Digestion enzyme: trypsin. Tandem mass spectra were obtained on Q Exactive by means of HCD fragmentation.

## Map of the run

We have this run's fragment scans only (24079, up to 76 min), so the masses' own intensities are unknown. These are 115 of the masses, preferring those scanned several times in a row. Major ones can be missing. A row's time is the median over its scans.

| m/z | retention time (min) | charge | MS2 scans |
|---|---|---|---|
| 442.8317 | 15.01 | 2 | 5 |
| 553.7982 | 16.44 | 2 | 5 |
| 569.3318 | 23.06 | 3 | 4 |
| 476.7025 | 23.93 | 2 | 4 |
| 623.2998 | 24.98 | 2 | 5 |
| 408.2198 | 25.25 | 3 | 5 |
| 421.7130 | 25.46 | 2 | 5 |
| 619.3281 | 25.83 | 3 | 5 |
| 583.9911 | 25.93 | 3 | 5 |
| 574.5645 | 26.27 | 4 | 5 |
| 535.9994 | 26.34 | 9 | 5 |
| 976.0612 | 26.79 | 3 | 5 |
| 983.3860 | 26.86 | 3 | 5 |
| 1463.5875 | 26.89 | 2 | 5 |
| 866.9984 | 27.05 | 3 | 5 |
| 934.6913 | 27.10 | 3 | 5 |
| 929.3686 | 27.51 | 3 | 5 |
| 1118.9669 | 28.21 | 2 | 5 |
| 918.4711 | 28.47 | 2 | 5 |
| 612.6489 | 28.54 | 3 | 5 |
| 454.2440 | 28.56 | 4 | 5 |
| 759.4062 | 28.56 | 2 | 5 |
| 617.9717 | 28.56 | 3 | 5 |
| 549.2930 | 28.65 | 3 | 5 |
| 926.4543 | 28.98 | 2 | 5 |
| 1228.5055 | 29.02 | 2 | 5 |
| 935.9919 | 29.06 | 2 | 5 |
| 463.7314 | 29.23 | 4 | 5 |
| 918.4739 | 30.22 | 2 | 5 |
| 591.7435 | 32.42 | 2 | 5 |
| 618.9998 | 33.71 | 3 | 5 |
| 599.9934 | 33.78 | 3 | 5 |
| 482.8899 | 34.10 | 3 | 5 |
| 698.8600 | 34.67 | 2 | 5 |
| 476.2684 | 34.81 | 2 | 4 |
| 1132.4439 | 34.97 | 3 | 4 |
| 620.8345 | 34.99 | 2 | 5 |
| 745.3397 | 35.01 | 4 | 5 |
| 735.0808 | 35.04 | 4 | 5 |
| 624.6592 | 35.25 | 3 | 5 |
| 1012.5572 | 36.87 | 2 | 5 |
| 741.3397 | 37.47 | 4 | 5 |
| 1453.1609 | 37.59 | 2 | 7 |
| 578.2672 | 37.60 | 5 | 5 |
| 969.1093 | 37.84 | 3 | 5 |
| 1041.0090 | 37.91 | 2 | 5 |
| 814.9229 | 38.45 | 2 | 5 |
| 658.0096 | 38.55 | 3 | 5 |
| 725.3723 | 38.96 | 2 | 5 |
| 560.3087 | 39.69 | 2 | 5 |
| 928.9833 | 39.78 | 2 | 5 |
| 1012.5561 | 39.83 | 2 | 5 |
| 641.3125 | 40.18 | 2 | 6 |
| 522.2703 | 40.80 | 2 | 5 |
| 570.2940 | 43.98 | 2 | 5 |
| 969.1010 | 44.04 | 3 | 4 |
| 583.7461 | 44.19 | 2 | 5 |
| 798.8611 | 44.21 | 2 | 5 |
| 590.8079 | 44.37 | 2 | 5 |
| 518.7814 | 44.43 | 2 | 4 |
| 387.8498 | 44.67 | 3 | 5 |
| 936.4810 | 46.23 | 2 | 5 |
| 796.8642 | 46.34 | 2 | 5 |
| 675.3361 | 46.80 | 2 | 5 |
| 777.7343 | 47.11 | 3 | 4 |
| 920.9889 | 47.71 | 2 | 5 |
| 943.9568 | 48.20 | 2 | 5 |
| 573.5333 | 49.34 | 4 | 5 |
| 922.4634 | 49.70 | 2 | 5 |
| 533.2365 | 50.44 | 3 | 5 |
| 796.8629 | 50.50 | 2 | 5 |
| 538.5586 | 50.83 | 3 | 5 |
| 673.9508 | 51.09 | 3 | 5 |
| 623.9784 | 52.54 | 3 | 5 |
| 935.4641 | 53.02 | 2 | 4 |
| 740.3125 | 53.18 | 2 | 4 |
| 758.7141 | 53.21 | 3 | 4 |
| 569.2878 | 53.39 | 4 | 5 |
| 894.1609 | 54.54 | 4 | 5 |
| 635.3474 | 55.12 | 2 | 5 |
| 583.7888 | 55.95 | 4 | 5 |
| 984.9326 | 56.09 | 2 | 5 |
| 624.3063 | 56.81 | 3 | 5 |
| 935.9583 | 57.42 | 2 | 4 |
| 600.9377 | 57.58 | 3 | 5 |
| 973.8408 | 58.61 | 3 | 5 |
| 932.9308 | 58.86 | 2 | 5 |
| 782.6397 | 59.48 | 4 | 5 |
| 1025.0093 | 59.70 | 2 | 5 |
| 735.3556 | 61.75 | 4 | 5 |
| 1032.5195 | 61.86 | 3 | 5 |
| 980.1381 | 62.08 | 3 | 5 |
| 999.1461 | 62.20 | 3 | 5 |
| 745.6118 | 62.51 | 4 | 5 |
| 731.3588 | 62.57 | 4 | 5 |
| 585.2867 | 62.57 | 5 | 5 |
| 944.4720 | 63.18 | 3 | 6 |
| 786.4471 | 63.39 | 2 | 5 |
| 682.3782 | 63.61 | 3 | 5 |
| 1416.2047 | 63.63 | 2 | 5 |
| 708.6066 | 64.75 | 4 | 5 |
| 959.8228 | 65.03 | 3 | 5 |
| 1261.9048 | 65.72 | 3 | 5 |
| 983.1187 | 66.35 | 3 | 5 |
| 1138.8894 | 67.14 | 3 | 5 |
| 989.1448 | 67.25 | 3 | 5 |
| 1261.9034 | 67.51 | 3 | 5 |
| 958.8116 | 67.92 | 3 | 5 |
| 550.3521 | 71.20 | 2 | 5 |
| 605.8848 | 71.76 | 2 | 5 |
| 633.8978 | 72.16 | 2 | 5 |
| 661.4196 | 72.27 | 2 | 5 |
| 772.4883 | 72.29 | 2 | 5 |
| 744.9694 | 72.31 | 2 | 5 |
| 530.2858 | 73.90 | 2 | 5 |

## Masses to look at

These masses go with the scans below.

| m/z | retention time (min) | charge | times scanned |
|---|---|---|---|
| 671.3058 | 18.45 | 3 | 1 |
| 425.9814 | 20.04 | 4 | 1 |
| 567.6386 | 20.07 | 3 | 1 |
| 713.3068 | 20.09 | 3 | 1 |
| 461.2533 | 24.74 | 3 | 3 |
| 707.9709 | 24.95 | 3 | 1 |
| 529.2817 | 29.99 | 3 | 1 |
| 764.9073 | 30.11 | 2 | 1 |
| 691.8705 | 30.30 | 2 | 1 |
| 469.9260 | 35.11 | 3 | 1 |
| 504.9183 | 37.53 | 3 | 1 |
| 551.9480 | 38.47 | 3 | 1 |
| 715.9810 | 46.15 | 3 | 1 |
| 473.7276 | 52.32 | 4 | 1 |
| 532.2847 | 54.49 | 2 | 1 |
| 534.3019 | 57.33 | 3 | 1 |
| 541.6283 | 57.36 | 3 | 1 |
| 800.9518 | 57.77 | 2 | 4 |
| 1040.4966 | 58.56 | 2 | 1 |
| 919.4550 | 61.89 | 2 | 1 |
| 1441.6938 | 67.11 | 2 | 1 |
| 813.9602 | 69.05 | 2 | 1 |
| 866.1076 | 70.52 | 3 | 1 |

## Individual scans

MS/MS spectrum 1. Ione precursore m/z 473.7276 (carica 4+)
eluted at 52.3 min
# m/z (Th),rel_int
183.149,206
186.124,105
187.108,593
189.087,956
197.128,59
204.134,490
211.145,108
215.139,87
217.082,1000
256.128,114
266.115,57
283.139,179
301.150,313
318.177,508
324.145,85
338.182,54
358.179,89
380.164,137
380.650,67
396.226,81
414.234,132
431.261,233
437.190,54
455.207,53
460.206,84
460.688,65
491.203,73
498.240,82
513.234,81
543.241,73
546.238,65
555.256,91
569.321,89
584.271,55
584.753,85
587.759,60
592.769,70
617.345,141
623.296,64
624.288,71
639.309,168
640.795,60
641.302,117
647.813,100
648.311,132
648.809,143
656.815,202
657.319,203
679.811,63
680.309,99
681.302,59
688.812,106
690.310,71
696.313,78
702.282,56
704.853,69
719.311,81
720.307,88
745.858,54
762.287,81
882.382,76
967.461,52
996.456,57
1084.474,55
Identified fragments:
y2: 204.134
y3: 318.177
y4: 431.261
y5: 617.345
b2: 187.108
y2-H2O: 186.124
y3-NH3: 301.150
y4-NH3: 414.234
y11-H2O(2+): 679.811
y11-NH3(2+): 680.309
b3-H2O: 256.128
internal-PIM(+15.99): 358.179
internal-PIM(+15.99)HQ: 623.296
Likeliest peptide: SVSELPIM(+15.99)HQDWLNGK, carrying a sodium ion in place of a proton (+21.982 Da) at an undetermined site
Chance of being right: 0.40
Close rivals: anything else, 0.60

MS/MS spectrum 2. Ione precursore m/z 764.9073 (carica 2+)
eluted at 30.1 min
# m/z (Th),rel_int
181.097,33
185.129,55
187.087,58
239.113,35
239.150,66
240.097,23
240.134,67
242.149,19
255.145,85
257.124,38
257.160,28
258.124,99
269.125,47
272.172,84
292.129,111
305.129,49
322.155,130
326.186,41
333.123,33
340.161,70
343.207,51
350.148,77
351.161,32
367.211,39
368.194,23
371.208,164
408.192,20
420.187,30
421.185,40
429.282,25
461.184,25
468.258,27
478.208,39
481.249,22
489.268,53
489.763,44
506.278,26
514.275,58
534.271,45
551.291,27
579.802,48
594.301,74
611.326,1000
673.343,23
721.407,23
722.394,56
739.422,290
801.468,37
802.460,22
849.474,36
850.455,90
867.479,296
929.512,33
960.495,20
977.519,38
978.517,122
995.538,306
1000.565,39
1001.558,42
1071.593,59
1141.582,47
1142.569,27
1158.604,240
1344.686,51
Identified fragments:
y2: 272.172
y3: 343.207
y5: 514.275
y6: 611.326
y7: 739.422
y8: 867.479
y9: 995.538
y10: 1158.604
y10(2+): 579.802
y11: 1344.686
b2: 185.129
b3: 371.208
b4: 534.271
y2-NH3: 255.145
y3-NH3: 326.186
y6-NH3: 594.301
y7-NH3: 722.394
y8-NH3: 850.455
y9-NH3: 978.517
y9-NH3(2+): 489.763
y10-NH3: 1141.582
a4: 506.278
internal-QQ: 257.124
internal-QK: 257.160
internal-AW: 258.124
internal-PGN: 269.125
internal-YQ: 292.129
internal-WY-CO: 322.155
internal-PGNA: 340.161
internal-WY: 350.148
internal-YQQ: 420.187
internal-AWY: 421.185
internal-WYQ: 478.208
Likeliest peptide: LAWYQQKPGNAPR
Chance of being right: 0.99

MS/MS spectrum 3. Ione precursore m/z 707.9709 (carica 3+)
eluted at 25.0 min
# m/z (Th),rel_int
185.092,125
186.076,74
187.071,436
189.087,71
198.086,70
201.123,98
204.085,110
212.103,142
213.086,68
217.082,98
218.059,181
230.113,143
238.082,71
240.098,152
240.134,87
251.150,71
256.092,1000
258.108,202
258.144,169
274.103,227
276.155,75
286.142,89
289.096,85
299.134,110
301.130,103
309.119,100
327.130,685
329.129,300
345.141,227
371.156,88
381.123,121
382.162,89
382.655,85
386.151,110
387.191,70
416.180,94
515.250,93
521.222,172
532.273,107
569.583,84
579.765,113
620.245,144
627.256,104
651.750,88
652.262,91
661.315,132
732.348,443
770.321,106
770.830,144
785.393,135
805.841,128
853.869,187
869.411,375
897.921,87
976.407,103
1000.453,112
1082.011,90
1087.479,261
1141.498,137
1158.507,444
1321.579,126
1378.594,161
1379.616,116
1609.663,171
Identified fragments:
y2: 276.155
y4: 532.273
y5: 661.315
y6: 732.348
y7: 869.411
y8: 1000.453
y9: 1087.479
y10: 1158.507
y10(2+): 579.765
y11: 1321.579
y12: 1378.594
y14: 1609.663
y15(2+): 853.869
b2: 187.071
b3: 274.103
b4: 345.141
b5: 416.180
y2-H2O: 258.144
y3-NH3: 387.191
y4-NH3: 515.250
y10-NH3: 1141.498
b3-H2O: 256.092
b4-H2O: 327.130
internal-ASA-H2O: 212.103
internal-C(+57.02)G: 218.059
internal-ASA: 230.113
internal-EQ-H2O: 240.098
internal-AAP: 240.134
internal-EQ: 258.108
internal-AC(+57.02)G: 289.096
internal-PAC(+57.02): 329.129
internal-C(+57.02)GY: 381.123
internal-PAC(+57.02)G: 386.151
internal-PAC(+57.02)GYA: 620.245
Likeliest peptide: DASAAPAC(+57.02)GYASMHAEQQEK
Chance of being right: 0.99

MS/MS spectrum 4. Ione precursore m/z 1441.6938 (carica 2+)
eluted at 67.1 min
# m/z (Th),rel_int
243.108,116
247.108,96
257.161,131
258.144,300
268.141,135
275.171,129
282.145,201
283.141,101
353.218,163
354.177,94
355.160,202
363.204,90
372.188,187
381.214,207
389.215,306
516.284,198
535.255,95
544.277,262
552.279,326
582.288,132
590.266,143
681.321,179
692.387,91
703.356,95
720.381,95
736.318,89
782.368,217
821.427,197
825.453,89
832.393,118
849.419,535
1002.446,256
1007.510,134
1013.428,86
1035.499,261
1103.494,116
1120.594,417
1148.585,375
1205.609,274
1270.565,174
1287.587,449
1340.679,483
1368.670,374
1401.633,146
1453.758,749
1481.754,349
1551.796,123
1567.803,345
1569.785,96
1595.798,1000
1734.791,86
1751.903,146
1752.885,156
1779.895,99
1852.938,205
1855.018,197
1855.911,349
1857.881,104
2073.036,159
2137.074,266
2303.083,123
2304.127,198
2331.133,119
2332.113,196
Identified fragments:
y2: 275.171
y3: 389.215
y4: 552.279
y5: 681.321
y6: 782.368
y8: 1002.446
y9: 1103.494
y11: 1287.587
y12: 1401.633
y15: 1734.791
b2: 268.141
b7: 720.381
b8: 849.419
b9: 1035.499
b10: 1148.585
b11: 1205.609
b12: 1368.670
b13: 1481.754
b14: 1595.798
b16: 1779.895
b21: 2331.133
y2-H2O: 257.161
y2-NH3: 258.144
y3-NH3: 372.188
y4-NH3: 535.255
y11-NH3: 1270.565
b6-NH3: 590.266
b7-NH3: 703.356
b8-NH3: 832.393
a7: 692.387
a8: 821.427
a9: 1007.510
a10: 1120.594
a12: 1340.679
a13: 1453.758
a14: 1567.803
internal-NQ: 243.108
internal-PGQ: 283.141
internal-PGQGLE: 582.288
Likeliest peptide: (-17.03)-QRPGQGLEWIGYINPSTGYTEYNQK
Chance of being right: 0.99

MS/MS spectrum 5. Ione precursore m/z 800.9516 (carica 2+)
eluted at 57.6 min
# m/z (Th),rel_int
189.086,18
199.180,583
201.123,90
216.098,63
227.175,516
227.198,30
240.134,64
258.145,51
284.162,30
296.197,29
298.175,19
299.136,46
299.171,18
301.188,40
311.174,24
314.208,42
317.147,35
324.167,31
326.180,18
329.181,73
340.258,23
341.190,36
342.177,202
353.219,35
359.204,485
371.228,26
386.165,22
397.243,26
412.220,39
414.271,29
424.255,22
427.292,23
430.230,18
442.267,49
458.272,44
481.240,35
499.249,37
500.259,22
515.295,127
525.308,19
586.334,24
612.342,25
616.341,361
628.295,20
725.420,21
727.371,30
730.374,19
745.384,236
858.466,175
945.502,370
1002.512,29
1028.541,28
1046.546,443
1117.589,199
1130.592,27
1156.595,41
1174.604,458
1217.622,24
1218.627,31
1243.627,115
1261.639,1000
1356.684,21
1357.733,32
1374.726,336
Identified fragments:
y3: 359.204
y4: 458.272
y5: 515.295
y6: 616.341
y7: 745.384
y8: 858.466
y9: 945.502
y10: 1046.546
y11: 1117.589
y12: 1174.604
y13: 1261.639
y14: 1374.726
b2: 227.175
b3: 340.258
b4: 427.292
y3-H2O: 341.190
y3-NH3: 342.177
y7-H2O: 727.371
y10-H2O: 1028.541
y12-H2O: 1156.595
y13-H2O: 1243.627
b8-H2O: 725.420
a2: 199.180
internal-TS: 189.086
internal-IS: 201.123
internal-SGA: 216.098
internal-ISG-H2O: 240.134
internal-ISG: 258.145
internal-VPS: 284.162
internal-LIS-H2O: 296.197
internal-LIS: 314.208
internal-SGAT: 317.147
internal-ISGA: 329.181
internal-LISG: 371.228
Likeliest peptide: LLISGATSLETGVPSR
Chance of being right: 0.99

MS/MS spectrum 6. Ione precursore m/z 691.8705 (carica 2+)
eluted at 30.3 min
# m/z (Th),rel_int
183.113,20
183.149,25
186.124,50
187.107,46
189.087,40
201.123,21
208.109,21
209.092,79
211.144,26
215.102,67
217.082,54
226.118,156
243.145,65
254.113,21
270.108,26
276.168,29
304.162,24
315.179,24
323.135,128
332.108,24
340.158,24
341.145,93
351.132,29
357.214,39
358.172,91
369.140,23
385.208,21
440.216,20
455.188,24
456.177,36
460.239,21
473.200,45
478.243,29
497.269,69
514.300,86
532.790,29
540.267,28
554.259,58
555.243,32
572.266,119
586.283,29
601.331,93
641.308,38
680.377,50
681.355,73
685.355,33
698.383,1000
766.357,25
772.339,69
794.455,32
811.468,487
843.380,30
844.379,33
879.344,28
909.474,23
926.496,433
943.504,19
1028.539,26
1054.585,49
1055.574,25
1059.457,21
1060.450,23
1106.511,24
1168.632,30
Identified fragments:
y2: 304.162
y4: 514.300
y5: 601.331
y6: 698.383
y7: 811.468
y8: 926.496
y9: 1054.585
y10: 1168.632
b2: 215.102
b5: 572.266
b6: 685.355
y4-NH3: 497.269
y6-H2O: 680.377
y6-NH3: 681.355
y8-NH3: 909.474
b4-NH3: 440.216
b5-H2O: 554.259
b5-NH3: 555.243
a2: 187.107
internal-LP-CO: 183.149
internal-LP: 211.144
internal-NK: 243.145
internal-KDL: 357.214
internal-N(+0.98)NK: 358.172
internal-N(+0.98)NKD: 473.200
Likeliest peptide: VN(+0.98)NKDLPSPIER
Chance of being right: 0.98

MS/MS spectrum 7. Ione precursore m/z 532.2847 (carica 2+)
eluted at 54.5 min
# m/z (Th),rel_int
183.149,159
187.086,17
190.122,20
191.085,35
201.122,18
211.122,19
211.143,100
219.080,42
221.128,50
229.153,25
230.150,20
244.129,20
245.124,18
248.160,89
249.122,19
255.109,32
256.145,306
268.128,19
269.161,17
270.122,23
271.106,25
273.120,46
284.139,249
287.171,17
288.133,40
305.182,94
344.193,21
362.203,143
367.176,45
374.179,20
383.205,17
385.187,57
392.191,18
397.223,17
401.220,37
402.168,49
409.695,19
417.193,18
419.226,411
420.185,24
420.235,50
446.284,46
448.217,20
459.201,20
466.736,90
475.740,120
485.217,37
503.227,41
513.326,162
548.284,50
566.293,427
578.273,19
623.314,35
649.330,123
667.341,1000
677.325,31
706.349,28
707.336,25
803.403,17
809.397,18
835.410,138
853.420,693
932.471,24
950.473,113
Identified fragments:
y2: 229.153
y5: 667.341
y6: 853.420
y7: 950.473
b2: 211.143
b3: 397.223
b6: 835.410
b7: 932.471
a2: 183.149
Likeliest peptide: IPWFQYPI
Chance of being right: 0.95

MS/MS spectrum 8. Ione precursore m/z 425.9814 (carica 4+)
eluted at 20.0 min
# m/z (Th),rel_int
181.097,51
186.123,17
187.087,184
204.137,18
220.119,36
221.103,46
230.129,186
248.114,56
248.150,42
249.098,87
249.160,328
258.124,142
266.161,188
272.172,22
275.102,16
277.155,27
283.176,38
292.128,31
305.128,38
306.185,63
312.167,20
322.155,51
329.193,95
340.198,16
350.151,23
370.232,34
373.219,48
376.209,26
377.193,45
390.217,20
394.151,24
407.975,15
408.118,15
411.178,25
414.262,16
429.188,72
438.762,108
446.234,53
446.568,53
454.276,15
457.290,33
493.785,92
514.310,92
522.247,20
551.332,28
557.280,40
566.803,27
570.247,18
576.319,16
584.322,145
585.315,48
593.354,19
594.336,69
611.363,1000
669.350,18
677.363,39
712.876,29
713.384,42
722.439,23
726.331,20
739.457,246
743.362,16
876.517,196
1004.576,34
Identified fragments:
y2: 272.172
y3: 329.193
y4: 457.290
y5: 514.310
y6: 611.363
y6(2+): 306.185
y7: 739.457
y7(2+): 370.232
y8: 876.517
y8(2+): 438.762
y9: 1004.576
y10(2+): 584.322
y11(2+): 677.363
y12(2+): 712.876
b2: 277.155
y3-NH3: 312.167
y6-NH3: 594.336
a2: 249.160
internal-GK: 186.123
internal-AW-CO: 230.129
internal-AW: 258.124
internal-HK: 266.161
internal-KPG: 283.176
internal-YQ: 292.128
internal-WY-CO: 322.155
internal-PGKG: 340.198
internal-WY: 350.151
internal-YQH: 429.188
internal-YQHK: 557.280
y12(2+) iso1: 713.384
Likeliest peptide: YIAWYQHKPGKGPR
Chance of being right: 0.99

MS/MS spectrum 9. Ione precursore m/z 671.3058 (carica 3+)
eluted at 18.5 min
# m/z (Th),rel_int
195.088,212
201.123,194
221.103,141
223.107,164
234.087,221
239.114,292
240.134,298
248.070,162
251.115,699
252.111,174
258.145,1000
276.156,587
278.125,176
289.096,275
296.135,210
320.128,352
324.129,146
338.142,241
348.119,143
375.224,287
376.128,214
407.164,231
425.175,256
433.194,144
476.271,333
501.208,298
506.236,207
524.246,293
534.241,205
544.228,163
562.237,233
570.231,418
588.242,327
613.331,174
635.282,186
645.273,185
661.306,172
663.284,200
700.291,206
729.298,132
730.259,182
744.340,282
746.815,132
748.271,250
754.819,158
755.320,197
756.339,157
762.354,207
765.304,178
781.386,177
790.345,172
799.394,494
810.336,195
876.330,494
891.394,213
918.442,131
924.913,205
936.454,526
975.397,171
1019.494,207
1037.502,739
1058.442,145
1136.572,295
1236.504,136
Identified fragments:
y2: 276.156
y3: 375.224
y4: 476.271
y5: 613.331
y7: 799.394
y8: 936.454
y9: 1037.502
y10: 1136.572
y16(2+): 924.913
b2: 251.115
b3: 338.142
b4: 501.208
b5: 588.242
b6: 748.271
b7: 876.330
b8: 975.397
b12(2+): 700.291
y2-H2O: 258.145
y7-H2O: 781.386
y8-H2O: 918.442
y9-H2O: 1019.494
b5-H2O: 570.231
b6-H2O: 730.259
b9-H2O: 1058.442
b14-H2O(2+): 810.336
internal-GH: 195.088
internal-VT: 201.123
internal-TH-H2O: 221.103
internal-TH: 239.114
internal-SC(+57.02): 248.070
internal-GHT-H2O: 278.125
internal-C(+57.02)Q: 289.096
internal-GHT: 296.135
internal-HEG: 324.129
internal-SC(+57.02)Q: 376.128
internal-THEG: 425.175
Likeliest peptide: (+26.02)-HSSYSC(+57.02)QVTHEGHTVEK
Chance of being right: 0.90

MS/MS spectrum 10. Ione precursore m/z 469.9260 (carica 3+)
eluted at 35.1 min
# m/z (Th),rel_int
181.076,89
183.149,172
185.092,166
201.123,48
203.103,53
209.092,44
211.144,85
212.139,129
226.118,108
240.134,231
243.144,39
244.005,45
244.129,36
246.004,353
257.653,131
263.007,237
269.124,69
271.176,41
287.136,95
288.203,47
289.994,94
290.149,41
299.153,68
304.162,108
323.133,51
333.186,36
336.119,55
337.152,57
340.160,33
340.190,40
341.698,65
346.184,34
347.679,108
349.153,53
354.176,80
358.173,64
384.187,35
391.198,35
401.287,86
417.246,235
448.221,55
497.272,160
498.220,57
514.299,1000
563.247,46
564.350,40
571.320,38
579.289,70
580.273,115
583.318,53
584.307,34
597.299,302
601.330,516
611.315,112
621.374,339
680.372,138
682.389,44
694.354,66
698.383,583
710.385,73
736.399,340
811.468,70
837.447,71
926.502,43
Relative to scan 6, the neutral mass is about 25.03 Da heavier. Recurring here: that scan's y2, y4, y5, y6, y7 and y8. Shifted by that mass: that scan's b2 to 240.134, b5 to 597.299, b6 to 710.385.
Identified fragments:
y2: 304.162
y3: 417.246
y4: 514.299
y4(2+): 257.653
y5: 601.330
y6: 698.383
y7: 811.468
y8: 926.502
b2: 240.134
b3: 354.176
b5: 597.299
b5(2+): 299.153
b6: 710.385
y2-NH3: 287.136
y4-NH3: 497.272
y5-H2O: 583.318
y5-NH3: 584.307
y6-H2O: 680.372
b3-NH3: 337.152
b5-H2O: 579.289
b5-NH3: 580.273
b5-H2O(2+): 290.149
a2: 212.139
a6: 682.389
internal-LP-CO: 183.149
internal-PS: 185.092
internal-LP: 211.144
internal-NK: 243.144
internal-KD: 244.129
internal-PIE: 340.190
internal-NKD: 358.173
Likeliest peptide: (+26.02)-VNNKDLPSPIER
Chance of being right: 0.90

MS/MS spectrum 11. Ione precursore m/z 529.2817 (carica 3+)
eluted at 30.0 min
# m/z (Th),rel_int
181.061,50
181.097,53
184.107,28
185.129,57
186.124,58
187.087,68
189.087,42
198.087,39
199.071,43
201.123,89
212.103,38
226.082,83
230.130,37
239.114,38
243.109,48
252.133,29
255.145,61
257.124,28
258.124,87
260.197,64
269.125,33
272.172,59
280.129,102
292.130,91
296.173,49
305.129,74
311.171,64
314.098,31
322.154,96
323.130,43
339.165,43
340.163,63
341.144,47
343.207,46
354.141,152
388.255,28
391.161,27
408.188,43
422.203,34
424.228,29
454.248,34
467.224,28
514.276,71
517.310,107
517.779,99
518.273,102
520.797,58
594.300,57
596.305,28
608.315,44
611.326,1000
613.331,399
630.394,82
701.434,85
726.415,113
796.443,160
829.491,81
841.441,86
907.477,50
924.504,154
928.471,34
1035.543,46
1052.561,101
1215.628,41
Relative to scan 2, the neutral mass is about 57.02 Da heavier. Recurring here: scan 2's b2, y2, y3, y5 and y6. Shifted by that mass, divided by the ion's charge: scan 2's y7 to 796.443, y8 to 924.504, y9 to 1052.561, y10 to 1215.628, y10(2+) to 608.315.
Identified fragments:
y2: 272.172
y3: 343.207
y5: 514.276
y6: 611.326
y7: 796.443
y8: 924.504
y9: 1052.561
y10: 1215.628
y10(2+): 608.315
b2: 185.129
y2-NH3: 255.145
y6-NH3: 594.300
y8-NH3: 907.477
y9-NH3: 1035.543
y9-NH3(2+): 518.273
internal-GNA: 243.109
internal-PGN: 269.125
internal-PGNA: 340.163
Likeliest peptide: LAWYQQK(+57.02)PGNAPR
Chance of being right: 0.90

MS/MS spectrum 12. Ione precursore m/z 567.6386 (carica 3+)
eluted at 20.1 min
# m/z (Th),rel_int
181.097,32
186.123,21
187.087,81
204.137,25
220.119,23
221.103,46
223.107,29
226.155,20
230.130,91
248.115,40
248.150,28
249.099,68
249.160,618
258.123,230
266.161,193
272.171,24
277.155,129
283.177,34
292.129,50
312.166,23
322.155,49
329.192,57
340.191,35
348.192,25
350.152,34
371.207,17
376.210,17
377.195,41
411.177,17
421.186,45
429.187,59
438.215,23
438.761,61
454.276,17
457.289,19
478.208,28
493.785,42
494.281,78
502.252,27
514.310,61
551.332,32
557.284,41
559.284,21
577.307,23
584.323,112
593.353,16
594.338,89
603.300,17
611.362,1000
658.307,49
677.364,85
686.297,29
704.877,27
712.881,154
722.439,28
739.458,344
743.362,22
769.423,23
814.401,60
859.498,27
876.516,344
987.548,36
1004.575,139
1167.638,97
The same neutral mass as scan 8, at another charge and at about the same time. The peaks in common include that scan's y6, y7, y8, y8(2+), y9, y10(2+), y11(2+) and y12(2+).
Identified fragments:
y2: 272.171
y3: 329.192
y4: 457.289
y5: 514.310
y6: 611.362
y7: 739.458
y8: 876.516
y8(2+): 438.761
y9: 1004.575
y10: 1167.638
y10(2+): 584.323
y11(2+): 677.364
y12(2+): 712.881
y13(2+): 769.423
b2: 277.155
b3: 348.192
y3-NH3: 312.166
y6-NH3: 594.338
y8-NH3: 859.498
y9-NH3: 987.548
y9-NH3(2+): 494.281
a2: 249.160
internal-GK: 186.123
internal-KP: 226.155
internal-AW-CO: 230.130
internal-AW: 258.123
internal-HK: 266.161
internal-KPG: 283.177
internal-YQ: 292.129
internal-WY-CO: 322.155
internal-WY: 350.152
internal-IAW: 371.207
internal-AWY: 421.186
internal-YQH: 429.187
internal-WYQ: 478.208
internal-YQHK: 557.284
Likeliest peptide: YIAWYQHKPGKGPR
Chance of being right: 0.99

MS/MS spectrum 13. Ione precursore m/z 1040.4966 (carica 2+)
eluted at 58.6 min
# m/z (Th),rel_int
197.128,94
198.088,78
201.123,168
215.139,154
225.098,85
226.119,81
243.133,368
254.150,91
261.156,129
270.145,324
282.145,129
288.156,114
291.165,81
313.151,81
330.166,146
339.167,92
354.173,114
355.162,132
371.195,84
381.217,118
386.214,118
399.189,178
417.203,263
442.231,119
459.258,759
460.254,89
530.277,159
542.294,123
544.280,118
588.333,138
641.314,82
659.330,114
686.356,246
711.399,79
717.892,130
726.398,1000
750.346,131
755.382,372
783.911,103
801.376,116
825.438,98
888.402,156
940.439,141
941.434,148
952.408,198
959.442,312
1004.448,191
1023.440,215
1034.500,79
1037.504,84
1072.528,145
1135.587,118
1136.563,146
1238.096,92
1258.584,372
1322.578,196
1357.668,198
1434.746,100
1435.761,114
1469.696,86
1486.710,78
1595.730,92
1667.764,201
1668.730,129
Identified fragments:
y2: 261.156
y4: 459.258
y7: 750.346
y9: 952.408
y10: 1023.440
y13: 1322.578
b3: 288.156
b4: 417.203
b5: 530.277
b6: 659.330
y4-NH3: 442.231
y5-CH4SO: 542.294
y8-CH4SO: 801.376
y10-CH4SO: 959.442
y11-CH4SO: 1072.528
y13-CH4SO: 1258.584
y14-CH4SO: 1357.668
y15-CH4SO: 1486.710
y17-NH3(2+): 888.402
b3-H2O: 270.145
b4-H2O: 399.189
b6-H2O: 641.314
internal-PTN: 313.151
internal-SLE: 330.166
internal-GEIA: 371.195
Likeliest peptide: SSLELEVGEIASDGSM(+15.99)PTNK
Chance of being right: 0.95

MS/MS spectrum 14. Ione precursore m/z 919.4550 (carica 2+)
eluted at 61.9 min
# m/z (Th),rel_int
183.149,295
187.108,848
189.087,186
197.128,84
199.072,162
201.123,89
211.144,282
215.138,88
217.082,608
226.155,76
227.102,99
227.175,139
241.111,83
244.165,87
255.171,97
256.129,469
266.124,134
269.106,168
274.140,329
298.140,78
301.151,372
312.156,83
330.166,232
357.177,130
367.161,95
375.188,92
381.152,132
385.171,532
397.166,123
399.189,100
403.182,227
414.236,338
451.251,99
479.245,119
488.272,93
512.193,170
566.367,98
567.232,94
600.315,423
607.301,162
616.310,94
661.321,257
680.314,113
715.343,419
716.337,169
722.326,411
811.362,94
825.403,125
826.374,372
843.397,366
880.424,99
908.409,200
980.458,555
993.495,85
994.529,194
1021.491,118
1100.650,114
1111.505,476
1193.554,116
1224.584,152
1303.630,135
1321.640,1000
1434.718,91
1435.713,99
Identified fragments: no ion series assigned
Likeliest peptide: unassigned

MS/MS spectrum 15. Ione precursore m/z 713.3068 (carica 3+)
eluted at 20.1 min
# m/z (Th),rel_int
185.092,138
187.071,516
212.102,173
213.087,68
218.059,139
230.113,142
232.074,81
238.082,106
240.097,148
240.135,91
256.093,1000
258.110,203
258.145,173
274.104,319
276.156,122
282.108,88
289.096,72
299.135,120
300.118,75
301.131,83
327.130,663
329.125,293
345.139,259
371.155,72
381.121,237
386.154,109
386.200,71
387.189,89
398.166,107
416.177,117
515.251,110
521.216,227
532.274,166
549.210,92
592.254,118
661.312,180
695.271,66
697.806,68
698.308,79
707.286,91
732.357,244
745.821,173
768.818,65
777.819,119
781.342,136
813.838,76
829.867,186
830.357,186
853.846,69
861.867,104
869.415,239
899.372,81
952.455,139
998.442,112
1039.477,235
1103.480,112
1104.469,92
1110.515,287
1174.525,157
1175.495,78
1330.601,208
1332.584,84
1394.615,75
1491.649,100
Relative to scan 3, this peptide measures about 16.01 Da heavier. Recurring here: that scan's b3, b4, b5, y2, y4, y5, y6 and y7. Moved by the same mass, divided by the ion's charge: scan 3's y9 to 1103.480, y10 to 1174.525, y12 to 1394.615, y15(2+) to 861.867.
Identified fragments:
y2: 276.156
y4: 532.274
y5: 661.312
y6: 732.357
y7: 869.415
y9: 1103.480
y10: 1174.525
y12: 1394.615
y12(2+): 697.806
y13(2+): 777.819
y15(2+): 861.867
b2: 187.071
b3: 274.104
b4: 345.139
b5: 416.177
y2-H2O: 258.145
y3-H2O: 386.200
y3-NH3: 387.189
y4-NH3: 515.251
y8-CH4SO: 952.455
y8-H2O: 998.442
y9-CH4SO: 1039.477
y10-CH4SO: 1110.515
y12-CH4SO: 1330.601
y13-CH4SO(2+): 745.821
y13-H2O(2+): 768.818
y15-CH4SO(2+): 829.867
b3-H2O: 256.093
b4-H2O: 327.130
b5-H2O: 398.166
internal-ASA-H2O: 212.102
internal-C(+57.02)G: 218.059
internal-ASA: 230.113
internal-AC(+57.02): 232.074
internal-EQ-H2O: 240.097
internal-AAP: 240.135
internal-EQ: 258.110
internal-AC(+57.02)G: 289.096
internal-C(+57.02)GY: 381.121
internal-PAC(+57.02)GY: 549.210
y12(2+) iso1: 698.308
Likeliest peptide: DASAAPAC(+57.02)GYASM(+15.99)HAEQQEK
Chance of being right: 0.99

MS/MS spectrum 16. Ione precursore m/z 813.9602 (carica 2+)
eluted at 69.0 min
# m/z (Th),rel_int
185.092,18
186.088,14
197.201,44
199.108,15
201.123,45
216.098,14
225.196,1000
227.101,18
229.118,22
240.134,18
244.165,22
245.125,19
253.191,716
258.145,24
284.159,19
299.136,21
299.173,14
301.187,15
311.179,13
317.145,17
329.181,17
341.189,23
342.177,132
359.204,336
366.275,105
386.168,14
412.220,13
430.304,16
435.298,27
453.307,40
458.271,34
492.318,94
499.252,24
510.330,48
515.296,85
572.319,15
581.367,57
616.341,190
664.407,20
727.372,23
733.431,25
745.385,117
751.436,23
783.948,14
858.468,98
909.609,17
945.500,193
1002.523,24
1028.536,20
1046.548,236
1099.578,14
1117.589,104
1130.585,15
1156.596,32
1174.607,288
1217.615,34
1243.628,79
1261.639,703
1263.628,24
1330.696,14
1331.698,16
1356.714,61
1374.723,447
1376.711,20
Compared with scan 5, this peptide measures about 26.02 Da heavier. Shared peaks include scan 5's y7, y8, y9, y10, y11, y12, y13 and y14. Shifted by that mass: scan 5's b2 to 253.191, b3 to 366.275, b4 to 453.307.
Identified fragments:
y3: 359.204
y4: 458.271
y5: 515.296
y6: 616.341
y7: 745.385
y8: 858.468
y9: 945.500
y10: 1046.548
y11: 1117.589
y12: 1174.607
y13: 1261.639
y14: 1374.723
b2: 253.191
b3: 366.275
b4: 453.307
b5: 510.330
b6: 581.367
y2-NH3: 245.125
y3-H2O: 341.189
y3-NH3: 342.177
y7-H2O: 727.372
y10-H2O: 1028.536
y11-H2O: 1099.578
y12-H2O: 1156.596
y13-H2O: 1243.628
y14-H2O: 1356.714
b4-H2O: 435.298
b5-H2O: 492.318
b7-H2O: 664.407
b8-H2O: 751.436
a2: 225.196
internal-PS: 185.092
internal-IS: 201.123
internal-SGA: 216.098
internal-ISG-H2O: 240.134
internal-ISG: 258.145
internal-VPS: 284.159
internal-SGAT: 317.145
internal-ISGA: 329.181
Likeliest peptide: (+26.02)-LLISGATSLETGVPSR
Chance of being right: 0.75
Close rivals: anything else, 0.25

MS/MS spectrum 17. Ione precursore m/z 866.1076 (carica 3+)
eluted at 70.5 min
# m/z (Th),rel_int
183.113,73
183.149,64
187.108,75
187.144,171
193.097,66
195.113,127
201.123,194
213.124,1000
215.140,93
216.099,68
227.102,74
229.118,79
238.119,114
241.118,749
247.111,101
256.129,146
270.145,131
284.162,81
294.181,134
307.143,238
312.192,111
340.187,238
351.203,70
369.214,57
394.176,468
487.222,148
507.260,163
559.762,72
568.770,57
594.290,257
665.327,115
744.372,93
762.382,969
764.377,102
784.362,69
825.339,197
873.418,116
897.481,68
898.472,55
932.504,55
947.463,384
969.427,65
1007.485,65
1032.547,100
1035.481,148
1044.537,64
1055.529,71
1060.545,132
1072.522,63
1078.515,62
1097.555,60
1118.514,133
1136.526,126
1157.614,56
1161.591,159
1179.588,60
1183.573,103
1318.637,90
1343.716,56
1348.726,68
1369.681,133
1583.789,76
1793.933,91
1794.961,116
Identified fragments:
y2: 307.143
y3: 394.176
y4: 507.260
y5: 594.290
y6: 665.327
y7: 762.382
y9: 947.463
y10: 1060.545
y11: 1161.591
b2: 229.118
b7: 825.339
b9: 1035.481
b10: 1136.526
y7-H2O: 744.372
y8-NH3: 873.418
b10-H2O: 1118.514
b12-H2O: 1318.637
a2: 201.123
a9: 1007.485
internal-SV: 187.108
internal-LT-CO: 187.144
internal-LT: 215.140
internal-QS: 216.099
internal-PAS-H2O: 238.119
internal-PAS: 256.129
internal-PLT-H2O: 294.181
internal-PLT: 312.192
internal-PASI: 369.214
Likeliest peptide: DIELTQSPLTLSVTIGQPASISC(+57.02)K + a potassium ion in place of a proton (+37.956 Da) (site open)
Chance of being right: 0.90

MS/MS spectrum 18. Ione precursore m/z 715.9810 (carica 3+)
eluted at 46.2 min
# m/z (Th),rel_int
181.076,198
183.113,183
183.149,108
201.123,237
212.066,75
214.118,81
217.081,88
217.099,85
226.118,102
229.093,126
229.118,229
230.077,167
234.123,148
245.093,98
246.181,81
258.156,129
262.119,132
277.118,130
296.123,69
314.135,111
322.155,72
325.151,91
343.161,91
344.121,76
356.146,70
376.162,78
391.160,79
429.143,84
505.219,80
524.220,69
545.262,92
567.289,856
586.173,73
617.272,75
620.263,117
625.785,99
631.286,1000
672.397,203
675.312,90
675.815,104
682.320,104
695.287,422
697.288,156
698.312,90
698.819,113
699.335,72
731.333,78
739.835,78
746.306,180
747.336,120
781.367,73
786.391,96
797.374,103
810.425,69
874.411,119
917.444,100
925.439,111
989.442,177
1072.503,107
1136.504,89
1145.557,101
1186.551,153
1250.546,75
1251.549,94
Identified fragments:
y2: 322.155
y5: 695.287
b2: 229.118
b3: 343.161
y2-CH4SO: 258.156
y3-H2O(2+): 217.099
y5-CH4SO: 631.286
y7-CH4SO: 874.411
y8-CH4SO: 989.442
y9-CH4SO: 1136.504
y10-CH4SO: 1250.546
y11-H2O(2+): 698.312
b3-H2O: 325.151
a2: 201.123
y11-H2O(2+) iso1: 698.819
y10-CH4SO iso1: 1251.549
Likeliest peptide: LDNNFEVNFDKDPM(+15.99)EM(+15.99)R
Chance of being right: 0.90

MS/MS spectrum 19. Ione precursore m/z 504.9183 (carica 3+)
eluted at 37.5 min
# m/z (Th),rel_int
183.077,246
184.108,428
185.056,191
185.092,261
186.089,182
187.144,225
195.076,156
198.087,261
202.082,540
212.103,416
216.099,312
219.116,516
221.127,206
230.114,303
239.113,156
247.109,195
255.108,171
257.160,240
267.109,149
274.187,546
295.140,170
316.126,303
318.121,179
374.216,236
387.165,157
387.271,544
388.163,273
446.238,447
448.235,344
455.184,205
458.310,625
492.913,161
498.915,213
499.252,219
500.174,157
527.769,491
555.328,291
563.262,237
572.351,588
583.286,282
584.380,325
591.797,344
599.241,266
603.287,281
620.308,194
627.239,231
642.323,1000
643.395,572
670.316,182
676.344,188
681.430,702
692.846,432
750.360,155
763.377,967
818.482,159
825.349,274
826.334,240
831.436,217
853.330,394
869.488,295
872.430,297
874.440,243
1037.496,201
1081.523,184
Identified fragments:
y2: 274.187
y3: 387.271
y4: 458.310
y5: 572.351
y6: 643.395
y8(2+): 446.238
y9(2+): 527.769
y10(2+): 591.797
y11(2+): 642.323
y12(2+): 692.846
b2: 230.114
y2-NH3: 257.160
y5-NH3: 555.328
y8-NH3: 874.440
y9-NH3: 1037.496
y10-NH3(2+): 583.286
b2-H2O: 212.103
b7-NH3: 853.330
p-H2O(3+): 498.915
internal-AN: 186.089
p-H2O(3+) iso1: 499.252
Likeliest peptide: QTTQYPEANALVR with a sodium ion in place of a proton (+21.982 Da); the site is not settled
Chance of being right: 0.90

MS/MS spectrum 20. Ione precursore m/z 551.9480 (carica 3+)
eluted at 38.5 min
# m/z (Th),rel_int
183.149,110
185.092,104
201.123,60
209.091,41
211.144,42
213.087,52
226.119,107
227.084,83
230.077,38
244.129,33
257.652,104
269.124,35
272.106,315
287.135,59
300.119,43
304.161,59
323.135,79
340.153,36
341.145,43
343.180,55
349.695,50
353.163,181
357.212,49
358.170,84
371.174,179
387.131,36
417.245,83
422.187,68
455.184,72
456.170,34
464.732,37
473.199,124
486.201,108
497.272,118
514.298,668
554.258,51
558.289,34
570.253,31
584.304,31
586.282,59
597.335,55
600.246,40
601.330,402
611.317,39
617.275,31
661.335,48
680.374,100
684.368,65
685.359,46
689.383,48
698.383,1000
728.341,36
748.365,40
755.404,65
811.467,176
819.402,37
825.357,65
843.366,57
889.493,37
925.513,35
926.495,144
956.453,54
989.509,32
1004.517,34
Identified fragments: no ion series assigned
Likeliest peptide: unassigned

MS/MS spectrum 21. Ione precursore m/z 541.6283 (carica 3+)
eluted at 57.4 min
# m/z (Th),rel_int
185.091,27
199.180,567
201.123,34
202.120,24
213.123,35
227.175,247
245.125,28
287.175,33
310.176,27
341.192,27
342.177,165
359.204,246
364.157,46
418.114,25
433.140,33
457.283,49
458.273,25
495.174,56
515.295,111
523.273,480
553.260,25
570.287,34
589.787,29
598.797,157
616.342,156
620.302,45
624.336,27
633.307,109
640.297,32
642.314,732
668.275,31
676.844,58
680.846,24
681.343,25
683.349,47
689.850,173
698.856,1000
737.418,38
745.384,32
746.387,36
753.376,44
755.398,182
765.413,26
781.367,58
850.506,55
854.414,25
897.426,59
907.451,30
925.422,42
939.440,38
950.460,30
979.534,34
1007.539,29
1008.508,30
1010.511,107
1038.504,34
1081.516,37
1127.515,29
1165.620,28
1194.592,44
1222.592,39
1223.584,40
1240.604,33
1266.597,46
Identified fragments: no ion series assigned
Likeliest peptide: none found

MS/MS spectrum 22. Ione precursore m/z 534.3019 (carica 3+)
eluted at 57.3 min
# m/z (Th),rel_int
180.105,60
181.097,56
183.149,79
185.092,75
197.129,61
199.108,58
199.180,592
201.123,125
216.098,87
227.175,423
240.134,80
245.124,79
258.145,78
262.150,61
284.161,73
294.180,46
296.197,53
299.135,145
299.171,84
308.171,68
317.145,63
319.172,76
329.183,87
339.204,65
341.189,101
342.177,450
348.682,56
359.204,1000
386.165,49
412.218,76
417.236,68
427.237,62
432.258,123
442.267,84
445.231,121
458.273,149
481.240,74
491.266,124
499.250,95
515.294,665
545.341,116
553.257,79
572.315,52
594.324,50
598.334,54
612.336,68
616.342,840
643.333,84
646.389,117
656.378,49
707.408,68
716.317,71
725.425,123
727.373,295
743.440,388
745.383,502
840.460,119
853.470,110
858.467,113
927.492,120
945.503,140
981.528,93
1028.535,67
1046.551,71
Same neutral mass as scan 5, in a different charge state and at about the same time. Shared peaks include scan 5's y3, y4, y5, y6, y7, y8, y9 and y10.
Identified fragments:
y2: 262.150
y3: 359.204
y3(2+): 180.105
y4: 458.273
y5: 515.294
y6: 616.342
y7: 745.383
y8: 858.467
y9: 945.503
y10: 1046.551
b2: 227.175
y2-NH3: 245.124
y3-H2O: 341.189
y3-NH3: 342.177
y6-H2O: 598.334
y7-H2O: 727.373
y8-H2O: 840.460
y9-H2O: 927.492
y10-H2O: 1028.535
b8-H2O: 725.425
a2: 199.180
internal-PS: 185.092
internal-VP: 197.129
internal-IS: 201.123
internal-SGA: 216.098
internal-ISG-H2O: 240.134
internal-ISG: 258.145
internal-VPS: 284.161
internal-SGAT: 317.145
internal-ISGA: 329.183
Likeliest peptide: LLISGATSLETGVPSR
Chance of being right: 0.99

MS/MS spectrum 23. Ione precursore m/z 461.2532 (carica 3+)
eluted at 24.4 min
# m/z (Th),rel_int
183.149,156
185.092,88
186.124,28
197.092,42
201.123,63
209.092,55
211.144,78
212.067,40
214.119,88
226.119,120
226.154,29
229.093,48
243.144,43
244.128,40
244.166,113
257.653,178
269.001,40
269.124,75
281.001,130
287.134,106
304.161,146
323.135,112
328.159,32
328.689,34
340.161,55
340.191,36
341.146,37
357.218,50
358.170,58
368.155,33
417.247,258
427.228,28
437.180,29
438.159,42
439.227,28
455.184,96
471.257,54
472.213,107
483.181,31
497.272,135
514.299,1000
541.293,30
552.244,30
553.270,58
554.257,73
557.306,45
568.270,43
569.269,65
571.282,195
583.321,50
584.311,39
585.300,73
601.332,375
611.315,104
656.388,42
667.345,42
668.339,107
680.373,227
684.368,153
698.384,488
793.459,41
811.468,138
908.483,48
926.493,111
Compared with scan 6, this peptide measures about 0.99 Da lighter. Shared peaks include that scan's y2, y4, y5, y6, y7 and y8. Shifted by that mass: scan 6's b2 to 214.119, b5 to 571.282, b6 to 684.368.
Identified fragments:
y2: 304.161
y3: 417.247
y4: 514.299
y4(2+): 257.653
y5: 601.332
y6: 698.384
y7: 811.468
y8: 926.493
b2: 214.119
b3: 328.159
b5: 571.282
b6: 684.368
y2-NH3: 287.134
y4-NH3: 497.272
y5-H2O: 583.321
y6-H2O: 680.373
y7-H2O: 793.459
y8-H2O: 908.483
b2-NH3: 197.092
b4-NH3: 439.227
b5-H2O: 553.270
b5-NH3: 554.257
b6-NH3: 667.345
a2: 186.124
internal-LP-CO: 183.149
internal-PS: 185.092
internal-LP: 211.144
internal-NN: 229.093
internal-NK: 243.144
internal-KD: 244.128
internal-NKD: 358.170
internal-NKDL: 471.257
internal-NNKD: 472.213
Likeliest peptide: VNNKDLPSPIER
Chance of being right: 0.99

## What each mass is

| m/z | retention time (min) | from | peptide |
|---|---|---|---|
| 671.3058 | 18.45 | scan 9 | (+26.02)-HSSYSC(+57.02)QVTHEGHTVEK |
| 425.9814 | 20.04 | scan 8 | YIAWYQHKPGKGPR |
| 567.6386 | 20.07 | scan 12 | YIAWYQHKPGKGPR |
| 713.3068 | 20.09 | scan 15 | DASAAPAC(+57.02)GYASM(+15.99)HAEQQEK |
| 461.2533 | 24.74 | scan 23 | VNNKDLPSPIER |
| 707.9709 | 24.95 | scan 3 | DASAAPAC(+57.02)GYASMHAEQQEK |
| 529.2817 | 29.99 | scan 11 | LAWYQQK(+57.02)PGNAPR |
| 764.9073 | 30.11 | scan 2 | LAWYQQKPGNAPR |
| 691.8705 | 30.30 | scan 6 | VN(+0.98)NKDLPSPIER |
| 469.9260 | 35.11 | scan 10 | (+26.02)-VNNKDLPSPIER |
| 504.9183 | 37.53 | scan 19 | QTTQYPEANALVR + a sodium ion in place of a proton (+21.982 Da) (site open) |
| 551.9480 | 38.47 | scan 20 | not assigned |
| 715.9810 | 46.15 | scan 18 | LDNNFEVNFDKDPM(+15.99)EM(+15.99)R |
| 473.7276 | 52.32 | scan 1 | SVSELPIM(+15.99)HQDWLNGK + a sodium ion in place of a proton (+21.982 Da) (site open) (only a guess) |
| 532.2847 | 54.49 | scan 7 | IPWFQYPI |
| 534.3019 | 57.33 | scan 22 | LLISGATSLETGVPSR |
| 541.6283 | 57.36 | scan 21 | not assigned |
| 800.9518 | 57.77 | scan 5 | LLISGATSLETGVPSR |
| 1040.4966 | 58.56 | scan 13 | SSLELEVGEIASDGSM(+15.99)PTNK |
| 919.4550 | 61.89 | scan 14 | not assigned |
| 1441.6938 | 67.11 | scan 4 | (-17.03)-QRPGQGLEWIGYINPSTGYTEYNQK |
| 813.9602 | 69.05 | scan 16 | (+26.02)-LLISGATSLETGVPSR (uncertain) |
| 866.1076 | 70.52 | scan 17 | DIELTQSPLTLSVTIGQPASISC(+57.02)K, carrying a potassium ion in place of a proton (+37.956 Da) at an undetermined site |